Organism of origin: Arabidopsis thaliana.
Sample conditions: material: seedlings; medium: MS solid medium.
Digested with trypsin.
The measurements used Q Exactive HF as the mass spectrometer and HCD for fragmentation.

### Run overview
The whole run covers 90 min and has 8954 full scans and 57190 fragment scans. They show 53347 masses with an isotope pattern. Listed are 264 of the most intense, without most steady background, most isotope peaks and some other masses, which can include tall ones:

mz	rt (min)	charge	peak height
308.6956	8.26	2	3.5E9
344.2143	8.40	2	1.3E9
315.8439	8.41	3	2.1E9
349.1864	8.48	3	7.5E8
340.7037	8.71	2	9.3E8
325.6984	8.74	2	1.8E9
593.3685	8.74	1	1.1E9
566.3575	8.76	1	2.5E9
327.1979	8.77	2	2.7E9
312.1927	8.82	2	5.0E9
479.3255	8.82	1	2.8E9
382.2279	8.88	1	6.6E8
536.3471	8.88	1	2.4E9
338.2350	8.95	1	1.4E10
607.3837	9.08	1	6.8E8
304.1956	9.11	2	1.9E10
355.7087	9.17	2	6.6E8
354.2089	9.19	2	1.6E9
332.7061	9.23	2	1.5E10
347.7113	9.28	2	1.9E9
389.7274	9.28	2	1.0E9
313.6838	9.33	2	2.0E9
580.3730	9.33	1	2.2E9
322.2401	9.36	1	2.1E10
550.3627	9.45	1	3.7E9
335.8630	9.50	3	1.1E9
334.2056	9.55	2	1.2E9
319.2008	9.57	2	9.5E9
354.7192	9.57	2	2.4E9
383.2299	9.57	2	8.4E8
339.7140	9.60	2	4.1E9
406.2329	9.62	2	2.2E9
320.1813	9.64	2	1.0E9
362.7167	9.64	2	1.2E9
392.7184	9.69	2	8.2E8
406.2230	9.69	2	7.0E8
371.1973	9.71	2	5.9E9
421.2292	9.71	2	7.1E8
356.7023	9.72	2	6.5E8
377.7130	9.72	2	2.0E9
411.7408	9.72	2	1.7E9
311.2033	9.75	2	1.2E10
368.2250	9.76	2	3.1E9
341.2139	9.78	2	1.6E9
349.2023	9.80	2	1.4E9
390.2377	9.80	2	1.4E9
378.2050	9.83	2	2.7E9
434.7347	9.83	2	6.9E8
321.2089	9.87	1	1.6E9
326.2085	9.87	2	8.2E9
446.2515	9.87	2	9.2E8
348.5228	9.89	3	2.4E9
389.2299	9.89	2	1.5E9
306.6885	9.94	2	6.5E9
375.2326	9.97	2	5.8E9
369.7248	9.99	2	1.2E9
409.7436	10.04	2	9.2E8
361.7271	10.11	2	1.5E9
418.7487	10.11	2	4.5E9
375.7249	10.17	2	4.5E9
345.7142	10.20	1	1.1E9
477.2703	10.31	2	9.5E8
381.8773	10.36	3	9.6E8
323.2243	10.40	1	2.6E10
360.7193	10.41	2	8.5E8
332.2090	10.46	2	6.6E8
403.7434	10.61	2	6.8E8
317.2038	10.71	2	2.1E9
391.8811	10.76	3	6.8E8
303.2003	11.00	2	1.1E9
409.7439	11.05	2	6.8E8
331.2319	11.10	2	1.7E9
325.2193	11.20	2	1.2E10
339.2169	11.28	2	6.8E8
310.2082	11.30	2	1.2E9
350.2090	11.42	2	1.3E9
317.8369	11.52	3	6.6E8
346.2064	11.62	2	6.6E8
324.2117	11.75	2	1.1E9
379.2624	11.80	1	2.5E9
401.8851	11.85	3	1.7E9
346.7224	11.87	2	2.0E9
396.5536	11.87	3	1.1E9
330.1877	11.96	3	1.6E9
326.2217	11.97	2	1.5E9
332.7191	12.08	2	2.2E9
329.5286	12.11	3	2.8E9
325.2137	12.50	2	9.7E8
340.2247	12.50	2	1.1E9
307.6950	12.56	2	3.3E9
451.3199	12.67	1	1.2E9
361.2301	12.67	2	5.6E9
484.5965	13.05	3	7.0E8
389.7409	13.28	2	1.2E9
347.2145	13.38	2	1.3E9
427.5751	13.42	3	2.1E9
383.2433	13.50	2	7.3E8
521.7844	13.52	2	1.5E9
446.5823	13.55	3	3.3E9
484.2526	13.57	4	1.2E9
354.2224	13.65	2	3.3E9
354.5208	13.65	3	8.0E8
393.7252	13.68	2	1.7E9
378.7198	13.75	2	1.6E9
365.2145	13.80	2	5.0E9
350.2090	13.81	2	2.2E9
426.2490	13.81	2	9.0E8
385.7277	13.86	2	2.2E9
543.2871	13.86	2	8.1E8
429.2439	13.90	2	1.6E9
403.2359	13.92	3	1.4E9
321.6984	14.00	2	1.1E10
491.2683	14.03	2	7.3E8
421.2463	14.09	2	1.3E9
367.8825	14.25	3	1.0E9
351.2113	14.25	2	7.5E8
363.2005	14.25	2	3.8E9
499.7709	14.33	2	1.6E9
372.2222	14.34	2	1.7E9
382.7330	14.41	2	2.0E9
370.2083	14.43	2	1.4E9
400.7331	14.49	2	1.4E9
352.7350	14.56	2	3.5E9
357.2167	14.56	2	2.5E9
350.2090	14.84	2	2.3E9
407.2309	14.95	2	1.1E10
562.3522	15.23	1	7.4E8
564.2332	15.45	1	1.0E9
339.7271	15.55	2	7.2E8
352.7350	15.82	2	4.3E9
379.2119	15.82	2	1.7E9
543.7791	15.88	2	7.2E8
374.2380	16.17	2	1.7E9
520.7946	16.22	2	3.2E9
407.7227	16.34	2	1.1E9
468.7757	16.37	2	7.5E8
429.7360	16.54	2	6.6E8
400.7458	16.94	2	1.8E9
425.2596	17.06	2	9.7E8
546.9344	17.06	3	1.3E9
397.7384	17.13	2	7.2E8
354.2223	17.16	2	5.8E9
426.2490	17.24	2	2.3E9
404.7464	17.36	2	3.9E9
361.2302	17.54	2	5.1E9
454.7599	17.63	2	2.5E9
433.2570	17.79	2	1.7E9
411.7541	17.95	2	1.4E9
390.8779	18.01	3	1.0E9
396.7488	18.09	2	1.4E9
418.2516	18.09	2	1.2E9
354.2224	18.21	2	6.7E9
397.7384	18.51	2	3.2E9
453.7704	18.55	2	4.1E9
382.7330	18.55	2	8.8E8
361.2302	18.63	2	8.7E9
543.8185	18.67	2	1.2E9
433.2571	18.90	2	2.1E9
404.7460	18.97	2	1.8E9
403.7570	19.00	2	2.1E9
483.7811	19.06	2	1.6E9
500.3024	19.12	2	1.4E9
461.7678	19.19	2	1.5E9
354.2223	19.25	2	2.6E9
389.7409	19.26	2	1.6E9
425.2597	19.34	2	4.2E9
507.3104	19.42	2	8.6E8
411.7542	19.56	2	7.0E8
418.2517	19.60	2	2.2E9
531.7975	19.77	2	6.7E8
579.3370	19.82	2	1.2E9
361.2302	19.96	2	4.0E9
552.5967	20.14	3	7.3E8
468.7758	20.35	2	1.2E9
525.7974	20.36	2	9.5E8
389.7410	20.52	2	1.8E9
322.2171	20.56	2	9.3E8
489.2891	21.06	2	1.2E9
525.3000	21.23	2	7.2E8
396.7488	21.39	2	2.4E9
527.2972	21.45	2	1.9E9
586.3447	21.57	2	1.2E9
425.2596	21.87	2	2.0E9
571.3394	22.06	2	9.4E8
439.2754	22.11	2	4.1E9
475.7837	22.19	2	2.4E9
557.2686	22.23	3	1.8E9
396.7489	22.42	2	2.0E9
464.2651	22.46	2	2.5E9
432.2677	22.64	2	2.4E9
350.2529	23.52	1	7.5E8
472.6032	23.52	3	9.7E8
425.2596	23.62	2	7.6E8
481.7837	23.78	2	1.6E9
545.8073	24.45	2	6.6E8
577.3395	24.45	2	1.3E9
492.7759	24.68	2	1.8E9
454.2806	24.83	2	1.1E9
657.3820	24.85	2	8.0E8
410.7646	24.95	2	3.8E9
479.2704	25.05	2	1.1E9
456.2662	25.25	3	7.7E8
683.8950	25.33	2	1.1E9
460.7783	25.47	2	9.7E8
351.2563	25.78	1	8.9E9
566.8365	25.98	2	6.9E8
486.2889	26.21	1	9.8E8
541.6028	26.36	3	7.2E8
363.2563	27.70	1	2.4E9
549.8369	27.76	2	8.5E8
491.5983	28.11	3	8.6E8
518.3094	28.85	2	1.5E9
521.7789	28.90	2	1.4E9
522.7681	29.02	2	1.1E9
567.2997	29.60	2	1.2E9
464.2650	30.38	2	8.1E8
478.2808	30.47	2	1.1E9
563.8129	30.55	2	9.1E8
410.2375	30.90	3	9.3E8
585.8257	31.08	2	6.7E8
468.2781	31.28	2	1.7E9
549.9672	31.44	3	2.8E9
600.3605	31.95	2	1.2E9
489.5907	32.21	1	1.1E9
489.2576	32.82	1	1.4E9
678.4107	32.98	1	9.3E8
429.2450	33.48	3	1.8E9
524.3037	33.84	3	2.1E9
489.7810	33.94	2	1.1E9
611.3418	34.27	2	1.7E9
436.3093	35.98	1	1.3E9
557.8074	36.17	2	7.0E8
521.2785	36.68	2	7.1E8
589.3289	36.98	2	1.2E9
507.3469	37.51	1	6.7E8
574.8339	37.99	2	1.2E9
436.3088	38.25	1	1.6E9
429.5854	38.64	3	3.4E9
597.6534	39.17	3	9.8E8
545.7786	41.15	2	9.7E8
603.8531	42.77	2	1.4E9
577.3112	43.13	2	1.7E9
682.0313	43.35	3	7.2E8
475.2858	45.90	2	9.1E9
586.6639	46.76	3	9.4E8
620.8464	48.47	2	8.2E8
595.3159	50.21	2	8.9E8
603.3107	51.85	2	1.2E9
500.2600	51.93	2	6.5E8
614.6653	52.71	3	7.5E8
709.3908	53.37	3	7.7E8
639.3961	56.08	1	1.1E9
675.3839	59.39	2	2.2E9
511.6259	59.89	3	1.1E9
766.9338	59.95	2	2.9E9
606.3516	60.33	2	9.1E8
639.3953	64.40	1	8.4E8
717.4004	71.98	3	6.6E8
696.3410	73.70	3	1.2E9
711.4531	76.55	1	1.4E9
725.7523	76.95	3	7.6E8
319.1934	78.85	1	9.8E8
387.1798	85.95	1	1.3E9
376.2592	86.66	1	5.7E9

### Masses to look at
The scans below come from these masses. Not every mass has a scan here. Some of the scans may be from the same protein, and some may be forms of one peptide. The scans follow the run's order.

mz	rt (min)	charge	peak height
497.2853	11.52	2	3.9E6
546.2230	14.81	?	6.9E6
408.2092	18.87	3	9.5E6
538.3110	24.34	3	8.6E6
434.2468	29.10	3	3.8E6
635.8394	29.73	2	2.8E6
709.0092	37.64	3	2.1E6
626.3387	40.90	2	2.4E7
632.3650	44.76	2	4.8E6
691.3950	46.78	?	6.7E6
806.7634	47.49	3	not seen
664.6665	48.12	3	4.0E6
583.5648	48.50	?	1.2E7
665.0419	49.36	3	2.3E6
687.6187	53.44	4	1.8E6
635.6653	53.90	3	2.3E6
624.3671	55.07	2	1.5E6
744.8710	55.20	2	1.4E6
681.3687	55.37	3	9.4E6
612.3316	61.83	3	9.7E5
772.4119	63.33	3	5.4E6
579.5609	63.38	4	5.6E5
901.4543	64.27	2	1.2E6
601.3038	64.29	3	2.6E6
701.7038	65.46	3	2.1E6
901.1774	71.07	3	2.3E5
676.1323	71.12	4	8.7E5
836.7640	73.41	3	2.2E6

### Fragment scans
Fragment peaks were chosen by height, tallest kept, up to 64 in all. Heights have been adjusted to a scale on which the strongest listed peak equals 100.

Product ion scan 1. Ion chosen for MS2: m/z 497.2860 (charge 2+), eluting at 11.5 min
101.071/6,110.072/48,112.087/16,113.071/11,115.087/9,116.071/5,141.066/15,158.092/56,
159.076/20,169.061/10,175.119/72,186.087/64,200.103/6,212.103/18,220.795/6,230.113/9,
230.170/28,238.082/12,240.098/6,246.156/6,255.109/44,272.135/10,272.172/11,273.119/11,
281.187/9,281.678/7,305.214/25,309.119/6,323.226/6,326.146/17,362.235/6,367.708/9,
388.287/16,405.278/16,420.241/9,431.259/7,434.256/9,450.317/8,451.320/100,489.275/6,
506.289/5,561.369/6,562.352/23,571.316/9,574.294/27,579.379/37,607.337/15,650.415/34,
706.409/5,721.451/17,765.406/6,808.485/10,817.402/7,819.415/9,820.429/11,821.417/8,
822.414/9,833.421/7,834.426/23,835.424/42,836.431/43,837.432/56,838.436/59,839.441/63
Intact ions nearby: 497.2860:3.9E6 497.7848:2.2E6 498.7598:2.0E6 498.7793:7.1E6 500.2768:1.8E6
Ion assignments: y1 +K(tmtpro) = 451.32 | y2 +Q = 579.38 | y3 +A = 650.42 | y4 +A = 721.45 | y5 +S = 808.49 | b2 +NA = 186.09 | b3 +S = 273.12 | y2-H2O = 561.37 | y2-NH3 = 562.35 | y6-H2O++ = 431.26 | b2-NH3 = 169.06 | b3-H2O = 255.11 | b4-H2O = 326.15 | a2 = 158.09 | internal-ASA-H2O = 212.10 | internal-ASA = 230.11 | immonium Q = 101.07 | intact tag = 305.21
Interpretation: NASAAQK(tmtpro), 0.99
Protein: FIP1[V]-like protein (FIPS5, F4KDH9)

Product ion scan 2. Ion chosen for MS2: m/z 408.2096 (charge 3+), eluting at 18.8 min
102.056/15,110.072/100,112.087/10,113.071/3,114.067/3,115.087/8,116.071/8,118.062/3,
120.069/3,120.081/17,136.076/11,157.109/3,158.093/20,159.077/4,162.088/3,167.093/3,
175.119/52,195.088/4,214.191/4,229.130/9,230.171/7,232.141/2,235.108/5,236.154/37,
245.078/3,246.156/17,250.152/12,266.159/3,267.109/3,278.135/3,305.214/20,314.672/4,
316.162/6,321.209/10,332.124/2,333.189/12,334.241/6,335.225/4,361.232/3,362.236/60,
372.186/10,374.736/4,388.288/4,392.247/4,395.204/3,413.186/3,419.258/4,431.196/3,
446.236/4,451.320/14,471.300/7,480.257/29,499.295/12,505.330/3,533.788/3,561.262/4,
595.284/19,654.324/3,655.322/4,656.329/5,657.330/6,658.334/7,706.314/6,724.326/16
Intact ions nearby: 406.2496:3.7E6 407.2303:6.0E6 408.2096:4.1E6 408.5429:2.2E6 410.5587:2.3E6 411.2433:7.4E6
Ion assignments: y1 +R = 175.12 | y2 +A = 246.16 | y3 +S = 333.19 | y4 +F = 480.26 | y5 +D = 595.28 | y6 +E = 724.33 | y7++ +H = 431.20 | b1 +(tmtpro)-G = 362.24 | b2 +H = 499.30 | b2++ = 250.15 | b3++ +E = 314.67 | b4++ +D = 372.19 | y1-H2O = 157.11 | y1-NH3 = 158.09 | y2-NH3 = 229.13 | y3-NH3 = 316.16 | y6-H2O = 706.31 | a1 = 334.24 | a2 = 471.30 | internal-SA = 159.08 | internal-FS = 235.11 | internal-ED = 245.08 | internal-HE = 267.11 | immonium E = 102.06 | immonium H = 110.07 | immonium R-NH3 = 112.09 | immonium F = 120.08 | intact tag = 305.21
Interpretation: (tmtpro)-GHEDFSAR, 0.99
Protein: FIP1[V]-like protein (FIPS5, F4KDH9)

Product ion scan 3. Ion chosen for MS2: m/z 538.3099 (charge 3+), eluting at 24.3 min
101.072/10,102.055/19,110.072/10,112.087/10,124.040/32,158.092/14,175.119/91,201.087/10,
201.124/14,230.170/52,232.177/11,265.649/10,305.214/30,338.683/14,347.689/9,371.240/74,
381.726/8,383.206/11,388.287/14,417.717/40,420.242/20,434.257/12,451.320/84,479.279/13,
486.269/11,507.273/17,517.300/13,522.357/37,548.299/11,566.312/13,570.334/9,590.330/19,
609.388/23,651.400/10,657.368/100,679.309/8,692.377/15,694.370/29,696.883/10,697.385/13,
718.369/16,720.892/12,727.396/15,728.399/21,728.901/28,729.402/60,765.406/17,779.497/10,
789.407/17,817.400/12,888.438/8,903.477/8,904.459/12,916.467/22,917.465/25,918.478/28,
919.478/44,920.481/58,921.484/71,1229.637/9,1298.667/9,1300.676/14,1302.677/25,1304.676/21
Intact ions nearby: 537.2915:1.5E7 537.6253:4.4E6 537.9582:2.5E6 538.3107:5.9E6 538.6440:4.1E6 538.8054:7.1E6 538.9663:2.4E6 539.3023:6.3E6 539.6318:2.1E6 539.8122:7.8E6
Ion assignments: y1 +K(tmtpro) = 451.32 | y2 +A = 522.36 | y3 +S = 609.39 | y5 +AV = 779.50 | y8++ +RED = 590.33 | b1 +(tmtpro)-E = 434.26 | b4++ +RED = 417.72 | b4-NH3 = 817.40 | b5-NH3 = 888.44 | immonium E = 102.06 | immonium R-NH3 = 112.09 | intact tag = 305.21
Interpretation: (tmtpro)-EREDAVSAK(tmtpro), 0.99
Protein: FIP1[V]-like protein (FIPS5, F4KDH9)
Likely also present: (tmtpro)-DSPNALR (2+), giving y1 = 175.12 | b2 = 507.27 | y5 = 570.33 | y6 = 657.37 | b4 = 718.37 | b5 = 789.41

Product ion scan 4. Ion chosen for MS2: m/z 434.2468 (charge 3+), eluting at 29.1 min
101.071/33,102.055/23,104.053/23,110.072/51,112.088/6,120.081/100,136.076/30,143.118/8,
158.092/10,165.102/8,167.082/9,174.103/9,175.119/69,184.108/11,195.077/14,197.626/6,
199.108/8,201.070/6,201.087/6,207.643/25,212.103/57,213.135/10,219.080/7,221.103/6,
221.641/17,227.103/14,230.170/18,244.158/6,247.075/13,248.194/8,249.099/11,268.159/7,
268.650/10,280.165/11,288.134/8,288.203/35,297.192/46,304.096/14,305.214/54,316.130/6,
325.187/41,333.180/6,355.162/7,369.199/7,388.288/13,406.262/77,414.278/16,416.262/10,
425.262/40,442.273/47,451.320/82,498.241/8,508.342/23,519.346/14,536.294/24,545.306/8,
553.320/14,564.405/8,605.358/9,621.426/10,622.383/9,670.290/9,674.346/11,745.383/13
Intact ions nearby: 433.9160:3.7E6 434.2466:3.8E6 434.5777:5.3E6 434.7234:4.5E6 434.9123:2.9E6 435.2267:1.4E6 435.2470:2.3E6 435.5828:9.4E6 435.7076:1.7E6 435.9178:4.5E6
Ion assignments: y1 +R = 175.12 | y4 +AVA = 416.26 | y5 +E = 545.31 | y6 +E = 674.35 | y7 +A = 745.38 | b1 +(tmtpro)-H = 442.27 | b1++ = 221.64 | y1-NH3 = 158.09 | a1 = 414.28 | immonium E = 102.06 | immonium H = 110.07 | immonium R-NH3 = 112.09 | intact tag = 305.21
Interpretation: (tmtpro)-HLAEEAVAR picked at isotope +1, 0.90
Protein: Probable protein phosphatase 2C 39 (At3g15260, Q9LDA7)

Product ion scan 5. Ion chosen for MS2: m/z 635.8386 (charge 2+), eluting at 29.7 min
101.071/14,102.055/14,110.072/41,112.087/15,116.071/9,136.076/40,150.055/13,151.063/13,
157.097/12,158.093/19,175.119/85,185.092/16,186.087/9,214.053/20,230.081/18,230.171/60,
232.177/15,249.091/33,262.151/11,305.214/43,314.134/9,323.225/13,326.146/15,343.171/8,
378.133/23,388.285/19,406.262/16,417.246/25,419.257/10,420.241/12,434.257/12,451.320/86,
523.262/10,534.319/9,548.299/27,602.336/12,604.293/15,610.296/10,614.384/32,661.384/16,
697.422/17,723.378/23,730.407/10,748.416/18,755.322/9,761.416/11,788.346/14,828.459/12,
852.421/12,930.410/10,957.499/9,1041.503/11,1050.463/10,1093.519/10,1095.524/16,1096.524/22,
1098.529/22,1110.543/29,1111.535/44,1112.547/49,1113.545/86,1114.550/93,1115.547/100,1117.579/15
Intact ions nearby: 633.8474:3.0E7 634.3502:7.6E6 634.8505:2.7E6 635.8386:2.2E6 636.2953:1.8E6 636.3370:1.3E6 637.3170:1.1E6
Ion assignments: y1 +R = 175.12 | y4 +YGQ = 523.26 | y5 +S = 610.30 | y6 +I = 723.38 | y7 +E = 852.42 | b1 +(tmtpro)-N = 419.26 | b2 +E = 548.30 | b3 +I = 661.38 | b4 +S = 748.42 | y1-NH3 = 158.09 | y3-NH3 = 343.17 | b4-H2O = 730.41 | immonium Q = 101.07 | immonium E = 102.06 | immonium R-NH3 = 112.09 | immonium Y = 136.08 | intact tag = 305.21
Interpretation: (tmtpro)-NEISYGQR, 0.99
Protein: FIP1[V]-like protein (FIPS5, F4KDH9)

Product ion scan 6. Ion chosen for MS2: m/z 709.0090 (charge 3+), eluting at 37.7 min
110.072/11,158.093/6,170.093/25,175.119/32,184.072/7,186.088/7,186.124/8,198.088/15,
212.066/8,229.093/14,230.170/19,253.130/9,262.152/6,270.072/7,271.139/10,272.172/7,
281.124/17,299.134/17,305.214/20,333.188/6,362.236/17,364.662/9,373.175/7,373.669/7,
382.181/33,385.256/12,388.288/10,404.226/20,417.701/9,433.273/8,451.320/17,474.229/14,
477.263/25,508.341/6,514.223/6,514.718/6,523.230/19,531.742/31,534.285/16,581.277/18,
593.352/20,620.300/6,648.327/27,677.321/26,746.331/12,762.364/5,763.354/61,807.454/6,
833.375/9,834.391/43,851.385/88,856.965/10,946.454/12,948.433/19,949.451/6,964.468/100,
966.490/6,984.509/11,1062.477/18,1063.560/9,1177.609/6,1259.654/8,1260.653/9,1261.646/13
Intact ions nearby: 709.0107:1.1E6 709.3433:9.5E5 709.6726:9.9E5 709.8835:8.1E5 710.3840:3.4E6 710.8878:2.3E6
Ion assignments: y1 +R = 175.12 | y2 +S = 262.15 | y3 +A = 333.19 | y4 +A = 404.23 | y6 +SE = 620.30 | y7 +G = 677.32 | y9 +SS = 851.39 | y10 +L = 964.47 | b1 +(tmtpro)-G = 362.24 | b2 +D = 477.26 | b3 +G = 534.29 | b4 +N = 648.33 | b5 +D = 763.35 | b6 +A = 834.39 | b7 +N = 948.43 | b8 +N = 1062.48 | y1-NH3 = 158.09 | y9-H2O = 833.38 | y10-H2O = 946.45 | y10-NH3++ = 474.23 | b5-NH3 = 746.33 | internal-AN = 186.09 | internal-NN = 229.09 | intact tag = 305.21
Interpretation: (tmtpro)-GDGNDANNVLSSGSEAASR, 0.99
Protein: Protein-lysine N-methyltransferase AT9943_LOCUS4789 (AT9943_LOCUS4789, A0A7G2E4J1)

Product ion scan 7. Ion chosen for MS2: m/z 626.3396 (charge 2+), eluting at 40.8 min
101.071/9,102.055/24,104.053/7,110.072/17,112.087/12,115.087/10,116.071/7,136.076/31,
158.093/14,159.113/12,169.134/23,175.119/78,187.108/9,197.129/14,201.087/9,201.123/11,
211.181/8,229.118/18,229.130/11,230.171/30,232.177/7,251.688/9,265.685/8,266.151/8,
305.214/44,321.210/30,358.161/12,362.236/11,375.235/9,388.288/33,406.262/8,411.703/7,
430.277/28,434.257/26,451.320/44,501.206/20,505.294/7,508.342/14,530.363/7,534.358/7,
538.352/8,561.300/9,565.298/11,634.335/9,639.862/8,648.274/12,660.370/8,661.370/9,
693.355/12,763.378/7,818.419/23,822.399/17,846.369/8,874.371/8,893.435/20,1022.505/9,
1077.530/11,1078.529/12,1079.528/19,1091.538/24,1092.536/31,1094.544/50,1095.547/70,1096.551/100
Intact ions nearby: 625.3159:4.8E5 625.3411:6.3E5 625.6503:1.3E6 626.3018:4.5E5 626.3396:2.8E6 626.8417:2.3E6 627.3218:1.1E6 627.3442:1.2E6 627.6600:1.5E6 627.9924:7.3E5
Ion assignments: y1 +R = 175.12 | y4 +ALA = 430.28 | y7 +MQE = 818.42 | b1 +(tmtpro)-E = 434.26 | b2 +M = 565.30 | b3 +Q = 693.36 | b4 +E = 822.40 | b5 +A = 893.44 | y1-NH3 = 158.09 | y2-NH3 = 229.13 | a1 = 406.26 | immonium Q = 101.07 | immonium E = 102.06 | immonium M = 104.05 | immonium R-NH3 = 112.09 | intact tag = 305.21
Interpretation: (tmtpro)-EMQEALAR, 0.99
Protein: Eukaryotic translation initiation factor 5B (AT9943_LOCUS5686, A0A7G2E3E1)

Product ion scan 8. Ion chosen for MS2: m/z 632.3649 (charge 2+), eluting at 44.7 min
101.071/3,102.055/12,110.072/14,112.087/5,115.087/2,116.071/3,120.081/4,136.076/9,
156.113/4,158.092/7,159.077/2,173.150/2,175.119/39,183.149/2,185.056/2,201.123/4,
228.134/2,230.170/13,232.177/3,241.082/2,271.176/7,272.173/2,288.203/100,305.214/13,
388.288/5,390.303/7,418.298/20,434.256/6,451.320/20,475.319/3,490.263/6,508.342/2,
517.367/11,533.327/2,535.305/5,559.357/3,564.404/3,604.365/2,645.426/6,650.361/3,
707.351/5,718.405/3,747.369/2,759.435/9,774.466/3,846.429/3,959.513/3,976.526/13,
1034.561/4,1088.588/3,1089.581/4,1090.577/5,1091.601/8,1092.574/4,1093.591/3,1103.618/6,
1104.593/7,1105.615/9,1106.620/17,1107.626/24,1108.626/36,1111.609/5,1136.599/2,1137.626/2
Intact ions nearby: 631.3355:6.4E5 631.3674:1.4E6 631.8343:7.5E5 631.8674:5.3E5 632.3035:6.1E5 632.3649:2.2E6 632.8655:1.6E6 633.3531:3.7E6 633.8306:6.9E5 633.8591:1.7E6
Ion assignments: y1 +R = 175.12 | y2 +I = 288.20 | y4 +SD = 490.26 | y6 +QE = 747.37 | y7 +V = 846.43 | b1 +(tmtpro)-L = 418.30 | b2 +V = 517.37 | b3 +Q = 645.43 | b4 +E = 774.47 | b6 +SD = 976.53 | y1-NH3 = 158.09 | y2-NH3 = 271.18 | a1 = 390.30 | internal-VQ = 228.13 | immonium Q = 101.07 | immonium E = 102.06 | immonium R-NH3 = 112.09 | intact tag = 305.21
Interpretation: (tmtpro)-LVQESDIR, 0.98
Protein: Hexahomomethionine N-hydroxylase (CYP79F2, Q9FUY7)

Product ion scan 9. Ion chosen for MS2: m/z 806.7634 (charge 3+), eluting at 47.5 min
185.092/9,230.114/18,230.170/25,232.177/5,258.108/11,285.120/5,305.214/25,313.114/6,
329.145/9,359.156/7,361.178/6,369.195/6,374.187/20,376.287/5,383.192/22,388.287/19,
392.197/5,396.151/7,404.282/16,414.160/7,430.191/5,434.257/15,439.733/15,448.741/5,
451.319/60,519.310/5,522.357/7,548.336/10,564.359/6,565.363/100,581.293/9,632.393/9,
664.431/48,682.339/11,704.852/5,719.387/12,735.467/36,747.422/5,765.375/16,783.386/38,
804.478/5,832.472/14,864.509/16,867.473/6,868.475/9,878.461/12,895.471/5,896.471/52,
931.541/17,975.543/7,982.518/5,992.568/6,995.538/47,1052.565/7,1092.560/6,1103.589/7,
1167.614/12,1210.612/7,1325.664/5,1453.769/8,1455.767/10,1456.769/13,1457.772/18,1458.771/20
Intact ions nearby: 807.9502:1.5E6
Ion assignments: y1 +K(tmtpro) = 451.32 | y2 +N = 565.36 | y3 +V = 664.43 | y4 +A = 735.47 | y5 +E = 864.51 | y6 +Q = 992.57 | b1 +(tmtpro)-E = 434.26 | b2 +M(ox) = 581.29 | b3 +T = 682.34 | b4 +T = 783.39 | b5 +I = 896.47 | b6 +V = 995.54 | b7 +G = 1052.57 | b10 +DGT = 1325.66 | y2-NH3 = 548.34 | y6-NH3 = 975.54 | b4-CH4SO = 719.39 | b4-H2O = 765.38 | b5-CH4SO = 832.47 | b5-H2O = 878.46 | b6-CH4SO = 931.54 | b8-CH4SO = 1103.59 | a5 = 868.48 | internal-TQ = 230.11 | internal-QE = 258.11 | internal-QEA = 329.15 | internal-TQE = 359.16 | internal-TQEA = 430.19 | intact tag = 305.21
Interpretation: (tmtpro)-EM(ox)TTIVGDGTTQEAVNK(tmtpro), 0.99
Protein: Chaperonin 60 subunit beta 2, chloroplastic (CPN60B2, Q9LJE4)

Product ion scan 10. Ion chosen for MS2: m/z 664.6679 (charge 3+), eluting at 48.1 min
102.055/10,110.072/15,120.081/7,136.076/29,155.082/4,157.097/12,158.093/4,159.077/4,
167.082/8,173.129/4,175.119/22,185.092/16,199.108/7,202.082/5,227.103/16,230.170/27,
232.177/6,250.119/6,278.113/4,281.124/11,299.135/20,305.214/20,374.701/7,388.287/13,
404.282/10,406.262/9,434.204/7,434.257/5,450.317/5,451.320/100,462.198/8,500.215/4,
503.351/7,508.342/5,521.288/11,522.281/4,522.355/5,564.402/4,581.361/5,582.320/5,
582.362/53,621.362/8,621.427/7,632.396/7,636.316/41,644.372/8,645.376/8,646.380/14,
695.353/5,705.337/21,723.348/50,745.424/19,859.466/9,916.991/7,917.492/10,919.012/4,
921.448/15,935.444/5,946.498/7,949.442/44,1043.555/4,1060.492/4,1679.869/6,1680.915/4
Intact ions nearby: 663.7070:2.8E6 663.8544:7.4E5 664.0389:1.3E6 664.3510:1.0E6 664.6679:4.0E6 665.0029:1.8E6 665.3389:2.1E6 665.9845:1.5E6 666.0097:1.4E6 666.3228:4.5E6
Ion assignments: y1 +K(tmtpro) = 451.32 | y2 +M = 582.36 | y3 +Y = 745.42 | y4 +N = 859.47 | y5 +S = 946.50 | y6 +P = 1043.56 | y6++ = 522.28 | b1 +(tmtpro)-T = 406.26 | b2 +D = 521.29 | b3 +D = 636.32 | b4 +S = 723.35 | b6 +PE = 949.44 | b4-H2O = 705.34 | a4 = 695.35 | a6 = 921.45 | internal-SP-CO = 157.10 | internal-SP-H2O = 167.08 | internal-SP = 185.09 | internal-PE-CO = 199.11 | internal-SN = 202.08 | internal-PE = 227.10 | internal-NY-CO = 250.12 | internal-NY = 278.11 | internal-PSN-H2O = 281.12 | internal-PSN = 299.14 | internal-PSNY = 462.20 | immonium E = 102.06 | immonium Y = 136.08 | intact tag = 305.21
Interpretation: (tmtpro)-TDDSPEPSNYMK(tmtpro), 0.99
Protein: MLP-like protein 329 (MLP329, Q9ZVF2)

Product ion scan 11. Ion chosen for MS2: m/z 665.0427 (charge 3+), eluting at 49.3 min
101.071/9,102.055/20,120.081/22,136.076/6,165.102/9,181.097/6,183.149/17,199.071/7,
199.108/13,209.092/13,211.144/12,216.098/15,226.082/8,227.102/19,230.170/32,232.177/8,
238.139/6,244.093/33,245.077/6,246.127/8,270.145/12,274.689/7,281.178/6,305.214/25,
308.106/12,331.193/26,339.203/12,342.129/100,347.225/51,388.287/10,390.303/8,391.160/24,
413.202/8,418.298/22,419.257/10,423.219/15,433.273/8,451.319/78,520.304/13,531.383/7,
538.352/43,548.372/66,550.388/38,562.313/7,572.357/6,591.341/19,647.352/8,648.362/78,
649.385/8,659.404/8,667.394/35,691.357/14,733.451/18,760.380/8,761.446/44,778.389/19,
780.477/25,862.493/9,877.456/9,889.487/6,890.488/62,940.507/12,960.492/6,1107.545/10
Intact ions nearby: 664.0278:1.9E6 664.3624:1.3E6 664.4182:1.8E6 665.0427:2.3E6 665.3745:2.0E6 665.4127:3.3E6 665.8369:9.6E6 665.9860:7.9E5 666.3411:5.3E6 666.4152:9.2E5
Ion assignments: y1 +K(tmtpro) = 451.32 | y2 +P = 548.37 | y2++ = 274.69 | b1 +(tmtpro)-Q = 433.27 | b2 +E = 562.31 | b3 +E = 691.36 | b4 +S = 778.39 | b5 +V = 877.46 | b7 +TE = 1107.55 | y3-NH3 = 659.40 | b4-H2O = 760.38 | b6-H2O = 960.49 | immonium Q = 101.07 | immonium E = 102.06 | intact tag = 305.21
Interpretation: (tmtpro)-QEESVTEPLQPK(tmtpro), 0.99
Protein: Eukaryotic translation initiation factor 5B (AT9943_LOCUS5686, A0A7G2E3E1)

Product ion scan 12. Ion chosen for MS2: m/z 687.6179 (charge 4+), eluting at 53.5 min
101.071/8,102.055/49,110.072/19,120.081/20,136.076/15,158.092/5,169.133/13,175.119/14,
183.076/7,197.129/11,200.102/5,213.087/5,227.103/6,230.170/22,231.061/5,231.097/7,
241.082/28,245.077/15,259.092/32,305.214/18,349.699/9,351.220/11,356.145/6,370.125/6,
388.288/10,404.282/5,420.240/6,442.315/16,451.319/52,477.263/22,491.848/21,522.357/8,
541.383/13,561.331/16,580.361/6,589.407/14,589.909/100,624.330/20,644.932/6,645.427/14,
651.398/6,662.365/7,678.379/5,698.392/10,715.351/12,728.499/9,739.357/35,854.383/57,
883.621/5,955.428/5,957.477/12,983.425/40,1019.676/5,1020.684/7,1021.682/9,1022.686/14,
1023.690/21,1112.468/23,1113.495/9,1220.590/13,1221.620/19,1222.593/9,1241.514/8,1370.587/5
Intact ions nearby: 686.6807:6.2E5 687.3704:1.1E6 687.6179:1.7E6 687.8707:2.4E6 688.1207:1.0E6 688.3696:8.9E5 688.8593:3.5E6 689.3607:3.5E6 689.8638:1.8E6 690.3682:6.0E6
Ion assignments: y1 +K(tmtpro) = 451.32 | y2 +K(tmtpro) = 883.62 | y2++ = 442.32 | y3++ +V = 491.85 | y4++ +V = 541.38 | y5++ +P = 589.91 | b2 +(tmtpro)-GD = 477.26 | b3 +F = 624.33 | b4 +D = 739.36 | b5 +D = 854.38 | b6 +E = 983.43 | b7 +E = 1112.47 | b8 +E = 1241.51 | y6-NH3++ = 645.43 | a6 = 955.43 | internal-PV-CO = 169.13 | internal-PV = 197.13 | internal-AQ = 200.10 | internal-DD = 231.06 | internal-EE-CO = 231.10 | internal-EE-H2O = 241.08 | internal-DE = 245.08 | internal-EE = 259.09 | internal-PVVK(tmtpro) = 728.50 | immonium Q = 101.07 | immonium E = 102.06 | immonium F = 120.08 | intact tag = 305.21
Interpretation: (tmtpro)-GDFDDEEEEAQPVVK(tmtpro)K(tmtpro), 0.99
Protein: Eukaryotic translation initiation factor 5B (AT9943_LOCUS5686, A0A7G2E3E1)

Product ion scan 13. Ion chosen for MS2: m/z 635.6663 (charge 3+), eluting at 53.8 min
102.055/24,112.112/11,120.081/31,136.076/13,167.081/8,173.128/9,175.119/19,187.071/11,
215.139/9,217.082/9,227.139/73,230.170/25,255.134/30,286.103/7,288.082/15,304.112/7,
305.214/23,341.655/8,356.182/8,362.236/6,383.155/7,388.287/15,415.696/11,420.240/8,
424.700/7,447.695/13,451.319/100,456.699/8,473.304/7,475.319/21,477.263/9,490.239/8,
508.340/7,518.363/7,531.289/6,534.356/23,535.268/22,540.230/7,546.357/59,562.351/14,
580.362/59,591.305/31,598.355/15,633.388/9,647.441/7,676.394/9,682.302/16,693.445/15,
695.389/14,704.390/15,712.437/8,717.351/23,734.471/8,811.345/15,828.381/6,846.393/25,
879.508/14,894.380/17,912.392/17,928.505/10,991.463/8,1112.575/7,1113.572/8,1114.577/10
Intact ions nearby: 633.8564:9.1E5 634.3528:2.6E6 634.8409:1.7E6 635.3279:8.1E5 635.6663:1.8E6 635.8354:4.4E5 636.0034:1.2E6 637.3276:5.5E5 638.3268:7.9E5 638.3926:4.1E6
Ion assignments: y1 +R = 175.12 | y4 +ENL = 531.29 | y6 +GE = 717.35 | y7 +E = 846.39 | b1 +(tmtpro)-G = 362.24 | b2 +L = 475.32 | b3 +A = 546.36 | y7-H2O = 828.38 | b5-H2O = 712.44 | b7-H2O = 928.51 | a3 = 518.36 | immonium E = 102.06 | intact tag = 305.21
Interpretation: (tmtpro)-GLAPSESIEGEENLR, 0.95
Protein: Eukaryotic translation initiation factor 5B (AT9943_LOCUS5686, A0A7G2E3E1)
Likely also present: (tmtpro)-DDM(ox)ETIGEIEK(tmtpro) (3+), giving y1 = 451.32 | b2 = 535.27 | y2 = 580.36 | b3 = 682.30 | y3 = 693.45 | b4 = 811.35 | y5 = 879.51 | b5 = 912.39

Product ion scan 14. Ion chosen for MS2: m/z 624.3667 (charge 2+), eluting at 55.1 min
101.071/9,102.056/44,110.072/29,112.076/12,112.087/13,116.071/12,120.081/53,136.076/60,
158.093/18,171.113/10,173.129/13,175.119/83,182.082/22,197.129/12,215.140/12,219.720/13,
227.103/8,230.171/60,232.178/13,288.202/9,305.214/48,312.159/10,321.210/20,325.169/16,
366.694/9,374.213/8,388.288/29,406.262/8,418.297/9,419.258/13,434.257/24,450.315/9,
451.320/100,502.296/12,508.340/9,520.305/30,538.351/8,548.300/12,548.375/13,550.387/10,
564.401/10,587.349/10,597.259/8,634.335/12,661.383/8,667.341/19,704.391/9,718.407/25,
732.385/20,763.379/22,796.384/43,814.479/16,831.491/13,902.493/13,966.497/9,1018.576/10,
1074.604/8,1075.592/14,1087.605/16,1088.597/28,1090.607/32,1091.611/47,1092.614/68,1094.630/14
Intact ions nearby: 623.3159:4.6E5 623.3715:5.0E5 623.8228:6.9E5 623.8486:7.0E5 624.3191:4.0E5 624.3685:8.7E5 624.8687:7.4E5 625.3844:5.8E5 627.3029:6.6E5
Ion assignments: y1 +R = 175.12 | y5 = 587.35 | y7 +NI = 814.48 | b1 +(tmtpro)-E = 434.26 | b2 +N = 548.30 | b3 +I = 661.38 | b4 +G = 718.41 | b5 +I = 831.49 | y1-NH3 = 158.09 | a1 = 406.26 | a2 = 520.31 | immonium E = 102.06 | immonium R-NH3 = 112.09 | intact tag = 305.21
Interpretation: (tmtpro)-ENIGILER, 0.98
Protein: RNI-like superfamily protein (MFC19.17, Q9FHI6)

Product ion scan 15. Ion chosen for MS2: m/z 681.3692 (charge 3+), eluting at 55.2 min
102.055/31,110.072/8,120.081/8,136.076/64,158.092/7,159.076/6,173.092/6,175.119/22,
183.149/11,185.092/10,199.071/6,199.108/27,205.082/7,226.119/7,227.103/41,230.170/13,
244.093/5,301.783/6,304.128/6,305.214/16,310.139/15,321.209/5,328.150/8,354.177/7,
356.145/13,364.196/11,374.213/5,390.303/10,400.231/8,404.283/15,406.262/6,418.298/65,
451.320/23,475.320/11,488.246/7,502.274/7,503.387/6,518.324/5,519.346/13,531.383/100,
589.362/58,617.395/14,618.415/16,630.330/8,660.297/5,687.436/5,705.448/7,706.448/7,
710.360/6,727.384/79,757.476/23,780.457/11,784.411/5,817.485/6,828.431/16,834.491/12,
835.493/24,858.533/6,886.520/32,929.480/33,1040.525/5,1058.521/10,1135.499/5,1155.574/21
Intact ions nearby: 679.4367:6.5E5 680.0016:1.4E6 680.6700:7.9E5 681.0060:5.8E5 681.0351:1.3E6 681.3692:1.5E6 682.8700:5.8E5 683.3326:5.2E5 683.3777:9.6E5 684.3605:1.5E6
Ion assignments: y1 +R = 175.12 | y3 +QA = 374.21 | y4 +Q = 502.27 | y5 +Q = 630.33 | y6 +P = 727.38 | y6++ = 364.20 | y7 +T = 828.43 | y8 +T = 929.48 | y9 +E = 1058.52 | y10 +P = 1155.57 | b1 +(tmtpro)-L = 418.30 | b2 +L = 531.38 | b4 +PE = 757.48 | b5 +E = 886.52 | y1-NH3 = 158.09 | y6-NH3 = 710.36 | a1 = 390.30 | a2 = 503.39 | internal-TP = 199.11 | internal-PQ = 226.12 | internal-PE = 227.10 | internal-PET-H2O = 310.14 | internal-PET = 328.15 | internal-PQQ = 354.18 | internal-PEE = 356.15 | immonium E = 102.06 | intact tag = 305.21
Interpretation: (tmtpro)-LLPEEPETTPQQQAR picked at isotope +1, 0.99
Protein: Protein-lysine N-methyltransferase AT9943_LOCUS4789 (AT9943_LOCUS4789, A0A7G2E4J1)

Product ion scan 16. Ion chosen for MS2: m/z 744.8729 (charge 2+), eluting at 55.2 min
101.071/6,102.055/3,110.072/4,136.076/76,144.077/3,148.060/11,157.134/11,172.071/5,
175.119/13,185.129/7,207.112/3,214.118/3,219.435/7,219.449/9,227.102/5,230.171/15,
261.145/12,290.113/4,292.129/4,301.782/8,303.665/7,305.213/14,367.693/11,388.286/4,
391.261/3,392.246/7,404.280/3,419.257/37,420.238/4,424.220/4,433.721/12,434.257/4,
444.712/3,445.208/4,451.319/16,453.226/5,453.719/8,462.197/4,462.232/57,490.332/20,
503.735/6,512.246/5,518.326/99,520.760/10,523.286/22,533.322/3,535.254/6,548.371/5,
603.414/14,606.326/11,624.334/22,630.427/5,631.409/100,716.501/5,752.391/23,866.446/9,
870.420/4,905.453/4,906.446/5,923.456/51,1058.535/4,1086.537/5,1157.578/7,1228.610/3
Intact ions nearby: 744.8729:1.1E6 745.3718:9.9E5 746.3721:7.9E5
Ion assignments: y1 +E = 148.06 | y2 +I = 261.15 | b1 +(tmtpro)-S = 392.25 | b2 +M = 523.29 | b3 +T = 624.33 | b4 +Q = 752.39 | b5 +N = 866.45 | b6 +G = 923.46 | b7 +Y = 1086.54 | b9 +AA = 1228.61 | b3-H2O = 606.33 | b6-H2O = 905.45 | internal-GYA = 292.13 | immonium Q = 101.07 | immonium E = 102.06 | immonium Y = 136.08 | intact tag = 305.21
Interpretation: (tmtpro)-SMTQNGYAAIE, 0.99
Protein: Protein-lysine N-methyltransferase AT9943_LOCUS4789 (AT9943_LOCUS4789, A0A7G2E4J1)

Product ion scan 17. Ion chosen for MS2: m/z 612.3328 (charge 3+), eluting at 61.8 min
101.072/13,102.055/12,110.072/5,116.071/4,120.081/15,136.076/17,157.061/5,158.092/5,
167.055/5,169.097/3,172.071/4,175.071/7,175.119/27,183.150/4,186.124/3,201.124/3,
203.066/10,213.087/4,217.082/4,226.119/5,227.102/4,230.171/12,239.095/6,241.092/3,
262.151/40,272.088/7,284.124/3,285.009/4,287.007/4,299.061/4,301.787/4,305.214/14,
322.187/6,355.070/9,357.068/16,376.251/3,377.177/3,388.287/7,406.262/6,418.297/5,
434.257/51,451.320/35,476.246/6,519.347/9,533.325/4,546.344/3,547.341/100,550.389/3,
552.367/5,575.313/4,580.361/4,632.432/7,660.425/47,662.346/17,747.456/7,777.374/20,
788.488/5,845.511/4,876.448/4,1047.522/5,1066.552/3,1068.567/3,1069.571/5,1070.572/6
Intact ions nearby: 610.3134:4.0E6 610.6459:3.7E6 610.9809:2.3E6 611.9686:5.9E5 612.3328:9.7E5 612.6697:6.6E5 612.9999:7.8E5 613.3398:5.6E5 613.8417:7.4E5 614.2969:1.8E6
Ion assignments: y1 +R = 175.12 | y2 +S = 262.15 | y3 +D = 377.18 | y4 +V = 476.25 | y5 +V = 575.31 | y6 +S = 662.35 | y7 +D = 777.37 | y8 +V = 876.45 | b1 +(tmtpro)-E = 434.26 | b2 +I = 547.34 | b3 +I = 660.43 | b4 +Q = 788.49 | b5 +G = 845.51 | y1-NH3 = 158.09 | a1 = 406.26 | a2 = 519.35 | a3 = 632.43 | internal-GN = 172.07 | internal-DS-CO = 175.07 | internal-DS = 203.07 | immonium Q = 101.07 | immonium E = 102.06 | intact tag = 305.21
Interpretation: (tmtpro)-EIIQGNVDSVVDSR, 0.99
Protein: G-type lectin S-receptor-like serine/threonine-protein kinase SD2-2 (SD22, Q39203)

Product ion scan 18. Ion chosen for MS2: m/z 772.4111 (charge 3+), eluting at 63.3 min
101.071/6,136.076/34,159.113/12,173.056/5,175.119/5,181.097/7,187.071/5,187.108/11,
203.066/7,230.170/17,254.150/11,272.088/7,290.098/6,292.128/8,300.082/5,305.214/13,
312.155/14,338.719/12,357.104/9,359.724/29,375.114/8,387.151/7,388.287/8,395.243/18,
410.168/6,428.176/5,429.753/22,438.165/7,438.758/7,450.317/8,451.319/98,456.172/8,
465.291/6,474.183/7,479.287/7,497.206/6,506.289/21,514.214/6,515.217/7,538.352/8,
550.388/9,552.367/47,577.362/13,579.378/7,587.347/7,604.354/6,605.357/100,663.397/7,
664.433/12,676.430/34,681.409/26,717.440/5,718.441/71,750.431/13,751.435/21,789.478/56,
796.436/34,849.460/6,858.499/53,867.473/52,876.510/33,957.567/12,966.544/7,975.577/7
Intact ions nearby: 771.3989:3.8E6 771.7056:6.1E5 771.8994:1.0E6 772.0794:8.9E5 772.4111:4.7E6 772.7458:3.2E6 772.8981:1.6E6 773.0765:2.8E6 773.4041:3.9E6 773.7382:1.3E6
Ion assignments: y1 +K(tmtpro) = 451.32 | y2 +T = 552.37 | y3 +E = 681.41 | y4 +D = 796.44 | y5 +A = 867.47 | y6 +V = 966.54 | b3 +(tmtpro)-GGS = 506.29 | b4 +V = 605.36 | b5 +L = 718.44 | b6 +A = 789.48 | b7 +S = 876.51 | b8 +V = 975.58 | y3-H2O = 663.40 | y5-H2O = 849.46 | b4-H2O = 587.35 | b7-H2O = 858.50 | b8-H2O = 957.57 | a4 = 577.36 | internal-SV-CO = 159.11 | internal-GD = 173.06 | internal-AD = 187.07 | internal-SV = 187.11 | internal-DS = 203.07 | internal-GDDS = 375.11 | internal-VGDD = 387.15 | intact tag = 305.21
Interpretation: (tmtpro)-GGSVLASVGDDSVADETK(tmtpro), 0.99
Protein: Eukaryotic translation initiation factor 5B (AT9943_LOCUS5686, A0A7G2E3E1)

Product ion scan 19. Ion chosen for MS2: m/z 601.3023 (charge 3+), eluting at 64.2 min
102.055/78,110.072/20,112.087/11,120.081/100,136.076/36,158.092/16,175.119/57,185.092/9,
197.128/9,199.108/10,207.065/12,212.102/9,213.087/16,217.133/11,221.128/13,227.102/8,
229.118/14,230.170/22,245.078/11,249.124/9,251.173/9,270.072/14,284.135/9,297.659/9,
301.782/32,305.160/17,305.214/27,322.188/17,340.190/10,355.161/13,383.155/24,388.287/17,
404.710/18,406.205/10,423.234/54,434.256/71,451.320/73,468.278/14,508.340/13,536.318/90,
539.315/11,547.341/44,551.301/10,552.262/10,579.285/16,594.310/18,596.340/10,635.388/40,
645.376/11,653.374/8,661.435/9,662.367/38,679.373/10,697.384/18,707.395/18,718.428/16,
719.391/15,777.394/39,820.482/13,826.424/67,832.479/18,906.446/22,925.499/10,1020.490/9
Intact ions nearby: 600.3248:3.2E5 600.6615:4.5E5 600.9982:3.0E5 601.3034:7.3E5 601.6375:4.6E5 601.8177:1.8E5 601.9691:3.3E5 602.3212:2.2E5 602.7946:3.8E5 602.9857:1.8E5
Ion assignments: y1 +R = 175.12 | y2 +F = 322.19 | y3 +T = 423.23 | y4 +I = 536.32 | y5 +V = 635.39 | b1 +(tmtpro)-E = 434.26 | b2 +I = 547.34 | b3 +D = 662.37 | b4 +D = 777.39 | y1-NH3 = 158.09 | y2-NH3 = 305.16 | y3-NH3 = 406.21 | y6-CH4SO = 718.43 | internal-TF-CO = 221.13 | internal-ID = 229.12 | internal-DE = 245.08 | internal-TF = 249.12 | immonium E = 102.06 | immonium R-NH3 = 112.09 | immonium F = 120.08 | intact tag = 305.21
Interpretation: (tmtpro)-EIDDENM(ox)VITFR, 0.99
Protein: MLP-like protein 329 (MLP329, Q9ZVF2)

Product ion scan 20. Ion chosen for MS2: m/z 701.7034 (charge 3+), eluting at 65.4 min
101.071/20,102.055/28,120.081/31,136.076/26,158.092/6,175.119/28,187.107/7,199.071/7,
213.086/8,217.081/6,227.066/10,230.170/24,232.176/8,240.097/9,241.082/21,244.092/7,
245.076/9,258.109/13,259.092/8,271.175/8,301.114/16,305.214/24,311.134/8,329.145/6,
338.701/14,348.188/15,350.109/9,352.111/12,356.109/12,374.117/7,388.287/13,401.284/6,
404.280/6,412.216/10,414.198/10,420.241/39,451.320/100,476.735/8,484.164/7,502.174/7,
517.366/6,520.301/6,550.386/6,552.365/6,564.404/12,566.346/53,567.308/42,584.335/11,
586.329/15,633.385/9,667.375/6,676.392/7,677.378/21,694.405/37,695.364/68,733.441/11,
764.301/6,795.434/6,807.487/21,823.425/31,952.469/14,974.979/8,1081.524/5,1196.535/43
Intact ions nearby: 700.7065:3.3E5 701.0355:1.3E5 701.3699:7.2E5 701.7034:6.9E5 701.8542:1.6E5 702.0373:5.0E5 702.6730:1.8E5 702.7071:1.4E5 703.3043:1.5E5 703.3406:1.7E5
Ion assignments: y1 +K(tmtpro) = 451.32 | y2 +D = 566.35 | y3 +Q = 694.41 | y4 +I = 807.49 | b1 +(tmtpro)-D = 420.24 | b2 +F = 567.31 | b3 +Q = 695.36 | b4 +Q = 823.43 | b5 +E = 952.47 | b7 +ED = 1196.54 | y3-H2O = 676.39 | y3-NH3 = 677.38 | y3-H2O++ = 338.70 | a3 = 667.38 | a4 = 795.43 | internal-ED-CO = 217.08 | internal-ED-H2O = 227.07 | internal-QE-H2O = 240.10 | internal-EE-H2O = 241.08 | internal-QD = 244.09 | internal-ED = 245.08 | internal-QE = 258.11 | internal-EE = 259.09 | internal-EED-H2O = 356.11 | internal-EED = 374.12 | internal-QEED = 502.17 | immonium Q = 101.07 | immonium E = 102.06 | immonium F = 120.08 | intact tag = 305.21
Interpretation: (tmtpro)-DFQQEEDVIQDK(tmtpro) picked at isotope +1, 0.99
Protein: FIP1[V]-like protein (FIPS5, F4KDH9)

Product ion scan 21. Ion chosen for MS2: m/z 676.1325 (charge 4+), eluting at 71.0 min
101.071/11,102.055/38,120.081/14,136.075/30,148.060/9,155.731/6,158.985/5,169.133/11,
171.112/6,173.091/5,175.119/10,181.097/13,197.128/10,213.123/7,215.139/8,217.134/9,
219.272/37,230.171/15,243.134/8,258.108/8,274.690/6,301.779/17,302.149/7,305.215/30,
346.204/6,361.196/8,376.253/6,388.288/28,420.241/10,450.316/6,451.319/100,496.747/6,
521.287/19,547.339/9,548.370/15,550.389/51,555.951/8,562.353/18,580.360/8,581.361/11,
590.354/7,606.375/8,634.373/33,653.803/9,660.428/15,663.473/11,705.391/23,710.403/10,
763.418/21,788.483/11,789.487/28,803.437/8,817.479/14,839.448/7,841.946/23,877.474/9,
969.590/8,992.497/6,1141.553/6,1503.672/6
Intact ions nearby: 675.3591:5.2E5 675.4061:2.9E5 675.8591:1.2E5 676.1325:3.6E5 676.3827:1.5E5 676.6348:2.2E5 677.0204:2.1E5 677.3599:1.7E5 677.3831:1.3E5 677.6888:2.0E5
Ion assignments: y1 +K(tmtpro) = 451.32 | y2 +V = 550.39 | y3 +I = 663.47 | b1 +(tmtpro)-D = 420.24 | b2 +T = 521.29 | b3 +L = 634.37 | b4 +E = 763.42 | b5 +N = 877.47 | b6 +D = 992.50 | b9++ +EEK(tmtpro) = 841.95 | a3 = 606.38 | internal-GAE = 258.11 | immonium E = 102.06 | intact tag = 305.22
Interpretation: (tmtpro)-DTLENDEEK(tmtpro)VGAEIVK(tmtpro), 0.99
Protein: Chaperonin 60 subunit beta 2, chloroplastic (CPN60B2, Q9LJE4)

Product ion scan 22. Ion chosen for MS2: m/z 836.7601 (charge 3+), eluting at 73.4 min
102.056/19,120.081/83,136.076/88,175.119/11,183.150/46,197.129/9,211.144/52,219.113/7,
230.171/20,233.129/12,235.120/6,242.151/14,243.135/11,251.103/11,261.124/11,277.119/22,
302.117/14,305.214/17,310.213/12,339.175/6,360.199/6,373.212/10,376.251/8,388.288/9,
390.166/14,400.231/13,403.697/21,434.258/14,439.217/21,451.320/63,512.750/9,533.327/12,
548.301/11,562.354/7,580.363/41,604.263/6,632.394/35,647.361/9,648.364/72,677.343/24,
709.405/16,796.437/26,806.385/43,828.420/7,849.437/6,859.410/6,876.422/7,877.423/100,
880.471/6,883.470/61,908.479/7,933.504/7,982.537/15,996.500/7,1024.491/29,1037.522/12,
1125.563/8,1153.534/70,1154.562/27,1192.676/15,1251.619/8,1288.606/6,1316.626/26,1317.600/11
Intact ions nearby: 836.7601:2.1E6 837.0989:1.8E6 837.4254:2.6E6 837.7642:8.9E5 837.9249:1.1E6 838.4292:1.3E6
Ion assignments: y1 +K(tmtpro) = 451.32 | y2 +E = 580.36 | y3 +E = 709.41 | y4 +S = 796.44 | y5 +S = 883.47 | y6 +V = 982.54 | y8 +PL = 1192.68 | b1 +(tmtpro)-E = 434.26 | b2 +N = 548.30 | b3 +E = 677.34 | b4 +E = 806.39 | b5 +A = 877.42 | b6 +F = 1024.49 | b7 +E = 1153.53 | y2-H2O = 562.35 | b5-H2O = 859.41 | a6 = 996.50 | internal-PL-CO = 183.15 | internal-PL = 211.14 | internal-AF = 219.11 | internal-YP-CO = 233.13 | internal-YP = 261.12 | internal-FE = 277.12 | internal-PLV = 310.21 | internal-EYP = 390.17 | immonium E = 102.06 | immonium F = 120.08 | immonium Y = 136.08 | intact tag = 305.21
Interpretation: (tmtpro)-ENEEAFEYPLVSSEEK(tmtpro), 0.99
Protein: hypothetical protein (AT9943_LOCUS2194, A0A7G2DZG2)
Likely also present: (tmtpro)-EVVPGM(ox)IVTGM(ox)EVAEIDGAPR (3+), giving y1 = 175.12 | y4 = 400.23 | b2 = 533.33 | b3 = 632.39 | y8 = 828.42 | b6 = 933.50

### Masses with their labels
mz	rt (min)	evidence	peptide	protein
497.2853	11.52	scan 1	NASAAQK(tmtpro)	FIPS5
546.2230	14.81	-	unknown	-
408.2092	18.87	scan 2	(tmtpro)-GHEDFSAR	FIPS5
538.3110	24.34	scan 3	(tmtpro)-EREDAVSAK(tmtpro)	FIPS5
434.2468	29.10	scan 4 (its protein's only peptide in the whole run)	(tmtpro)-HLAEEAVAR picked at isotope +1	At3g15260 (rests on one peptide)
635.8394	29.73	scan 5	(tmtpro)-NEISYGQR	FIPS5
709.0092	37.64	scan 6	(tmtpro)-GDGNDANNVLSSGSEAASR	Protein-lysine N-methyltransferase AT9943_LOCUS4789 (A0A7G2E4J1)
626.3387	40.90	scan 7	(tmtpro)-EMQEALAR	Eukaryotic translation initiation factor 5B (A0A7G2E3E1)
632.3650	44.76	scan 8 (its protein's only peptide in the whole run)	(tmtpro)-LVQESDIR	CYP79F2 (rests on one peptide)
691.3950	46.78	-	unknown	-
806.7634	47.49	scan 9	(tmtpro)-EM(ox)TTIVGDGTTQEAVNK(tmtpro)	CPN60B2
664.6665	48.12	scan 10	(tmtpro)-TDDSPEPSNYMK(tmtpro)	MLP329
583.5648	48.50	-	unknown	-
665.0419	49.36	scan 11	(tmtpro)-QEESVTEPLQPK(tmtpro)	Eukaryotic translation initiation factor 5B (A0A7G2E3E1)
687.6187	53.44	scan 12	(tmtpro)-GDFDDEEEEAQPVVK(tmtpro)K(tmtpro)	Eukaryotic translation initiation factor 5B (A0A7G2E3E1)
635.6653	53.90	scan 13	(tmtpro)-GLAPSESIEGEENLR	Eukaryotic translation initiation factor 5B (A0A7G2E3E1)
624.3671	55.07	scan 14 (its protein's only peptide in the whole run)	(tmtpro)-ENIGILER	MFC19.17 (rests on one peptide)
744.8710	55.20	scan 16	(tmtpro)-SMTQNGYAAIE	Protein-lysine N-methyltransferase AT9943_LOCUS4789 (A0A7G2E4J1)
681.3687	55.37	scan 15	(tmtpro)-LLPEEPETTPQQQAR picked at isotope +1	Protein-lysine N-methyltransferase AT9943_LOCUS4789 (A0A7G2E4J1)
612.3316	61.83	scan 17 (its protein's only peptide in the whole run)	(tmtpro)-EIIQGNVDSVVDSR	SD22 (rests on one peptide)
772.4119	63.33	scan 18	(tmtpro)-GGSVLASVGDDSVADETK(tmtpro)	Eukaryotic translation initiation factor 5B (A0A7G2E3E1)
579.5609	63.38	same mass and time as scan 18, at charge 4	(tmtpro)-GGSVLASVGDDSVADETK(tmtpro)	Eukaryotic translation initiation factor 5B (A0A7G2E3E1)
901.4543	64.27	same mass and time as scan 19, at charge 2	(tmtpro)-EIDDENM(ox)VITFR	MLP329
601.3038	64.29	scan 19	(tmtpro)-EIDDENM(ox)VITFR	MLP329
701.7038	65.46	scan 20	(tmtpro)-DFQQEEDVIQDK(tmtpro) picked at isotope +1	FIPS5
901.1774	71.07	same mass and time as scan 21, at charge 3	(tmtpro)-DTLENDEEK(tmtpro)VGAEIVK(tmtpro)	CPN60B2
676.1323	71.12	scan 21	(tmtpro)-DTLENDEEK(tmtpro)VGAEIVK(tmtpro)	CPN60B2
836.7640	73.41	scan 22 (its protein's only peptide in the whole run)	(tmtpro)-ENEEAFEYPLVSSEEK(tmtpro)	hypothetical protein (A0A7G2DZG2) (rests on one peptide)

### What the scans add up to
- Scans 1, 2, 3, 5 and 20: 5 peptides of FIP1[V]-like protein (FIPS5, F4KDH9). These scans cover residues 304-310, 628-639, 801-808, 939-946 and 1066-1074 of its 1196 residues.
- Scans 6, 15 and 16: 3 peptides of Protein-lysine N-methyltransferase AT9943_LOCUS4789 (AT9943_LOCUS4789, A0A7G2E4J1). These scans cover residues 6-20, 304-322 and 613-623 of its 623 residues.
- Scans 7, 11, 12, 13 and 18: 5 peptides of Eukaryotic translation initiation factor 5B (AT9943_LOCUS5686, A0A7G2E3E1). These scans cover residues 252-269, 385-396, 415-422, 614-629 and 690-704 of its 1311 residues.
- Scans 9 and 21: 2 peptides of Chaperonin 60 subunit beta 2, chloroplastic (CPN60B2, Q9LJE4). These scans cover residues 378-394 and 481-496 of its 596 residues.
- Scans 10 and 19: 2 peptides of MLP-like protein 329 (MLP329, Q9ZVF2). These scans cover residues 74-85 and 124-135 of its 151 residues.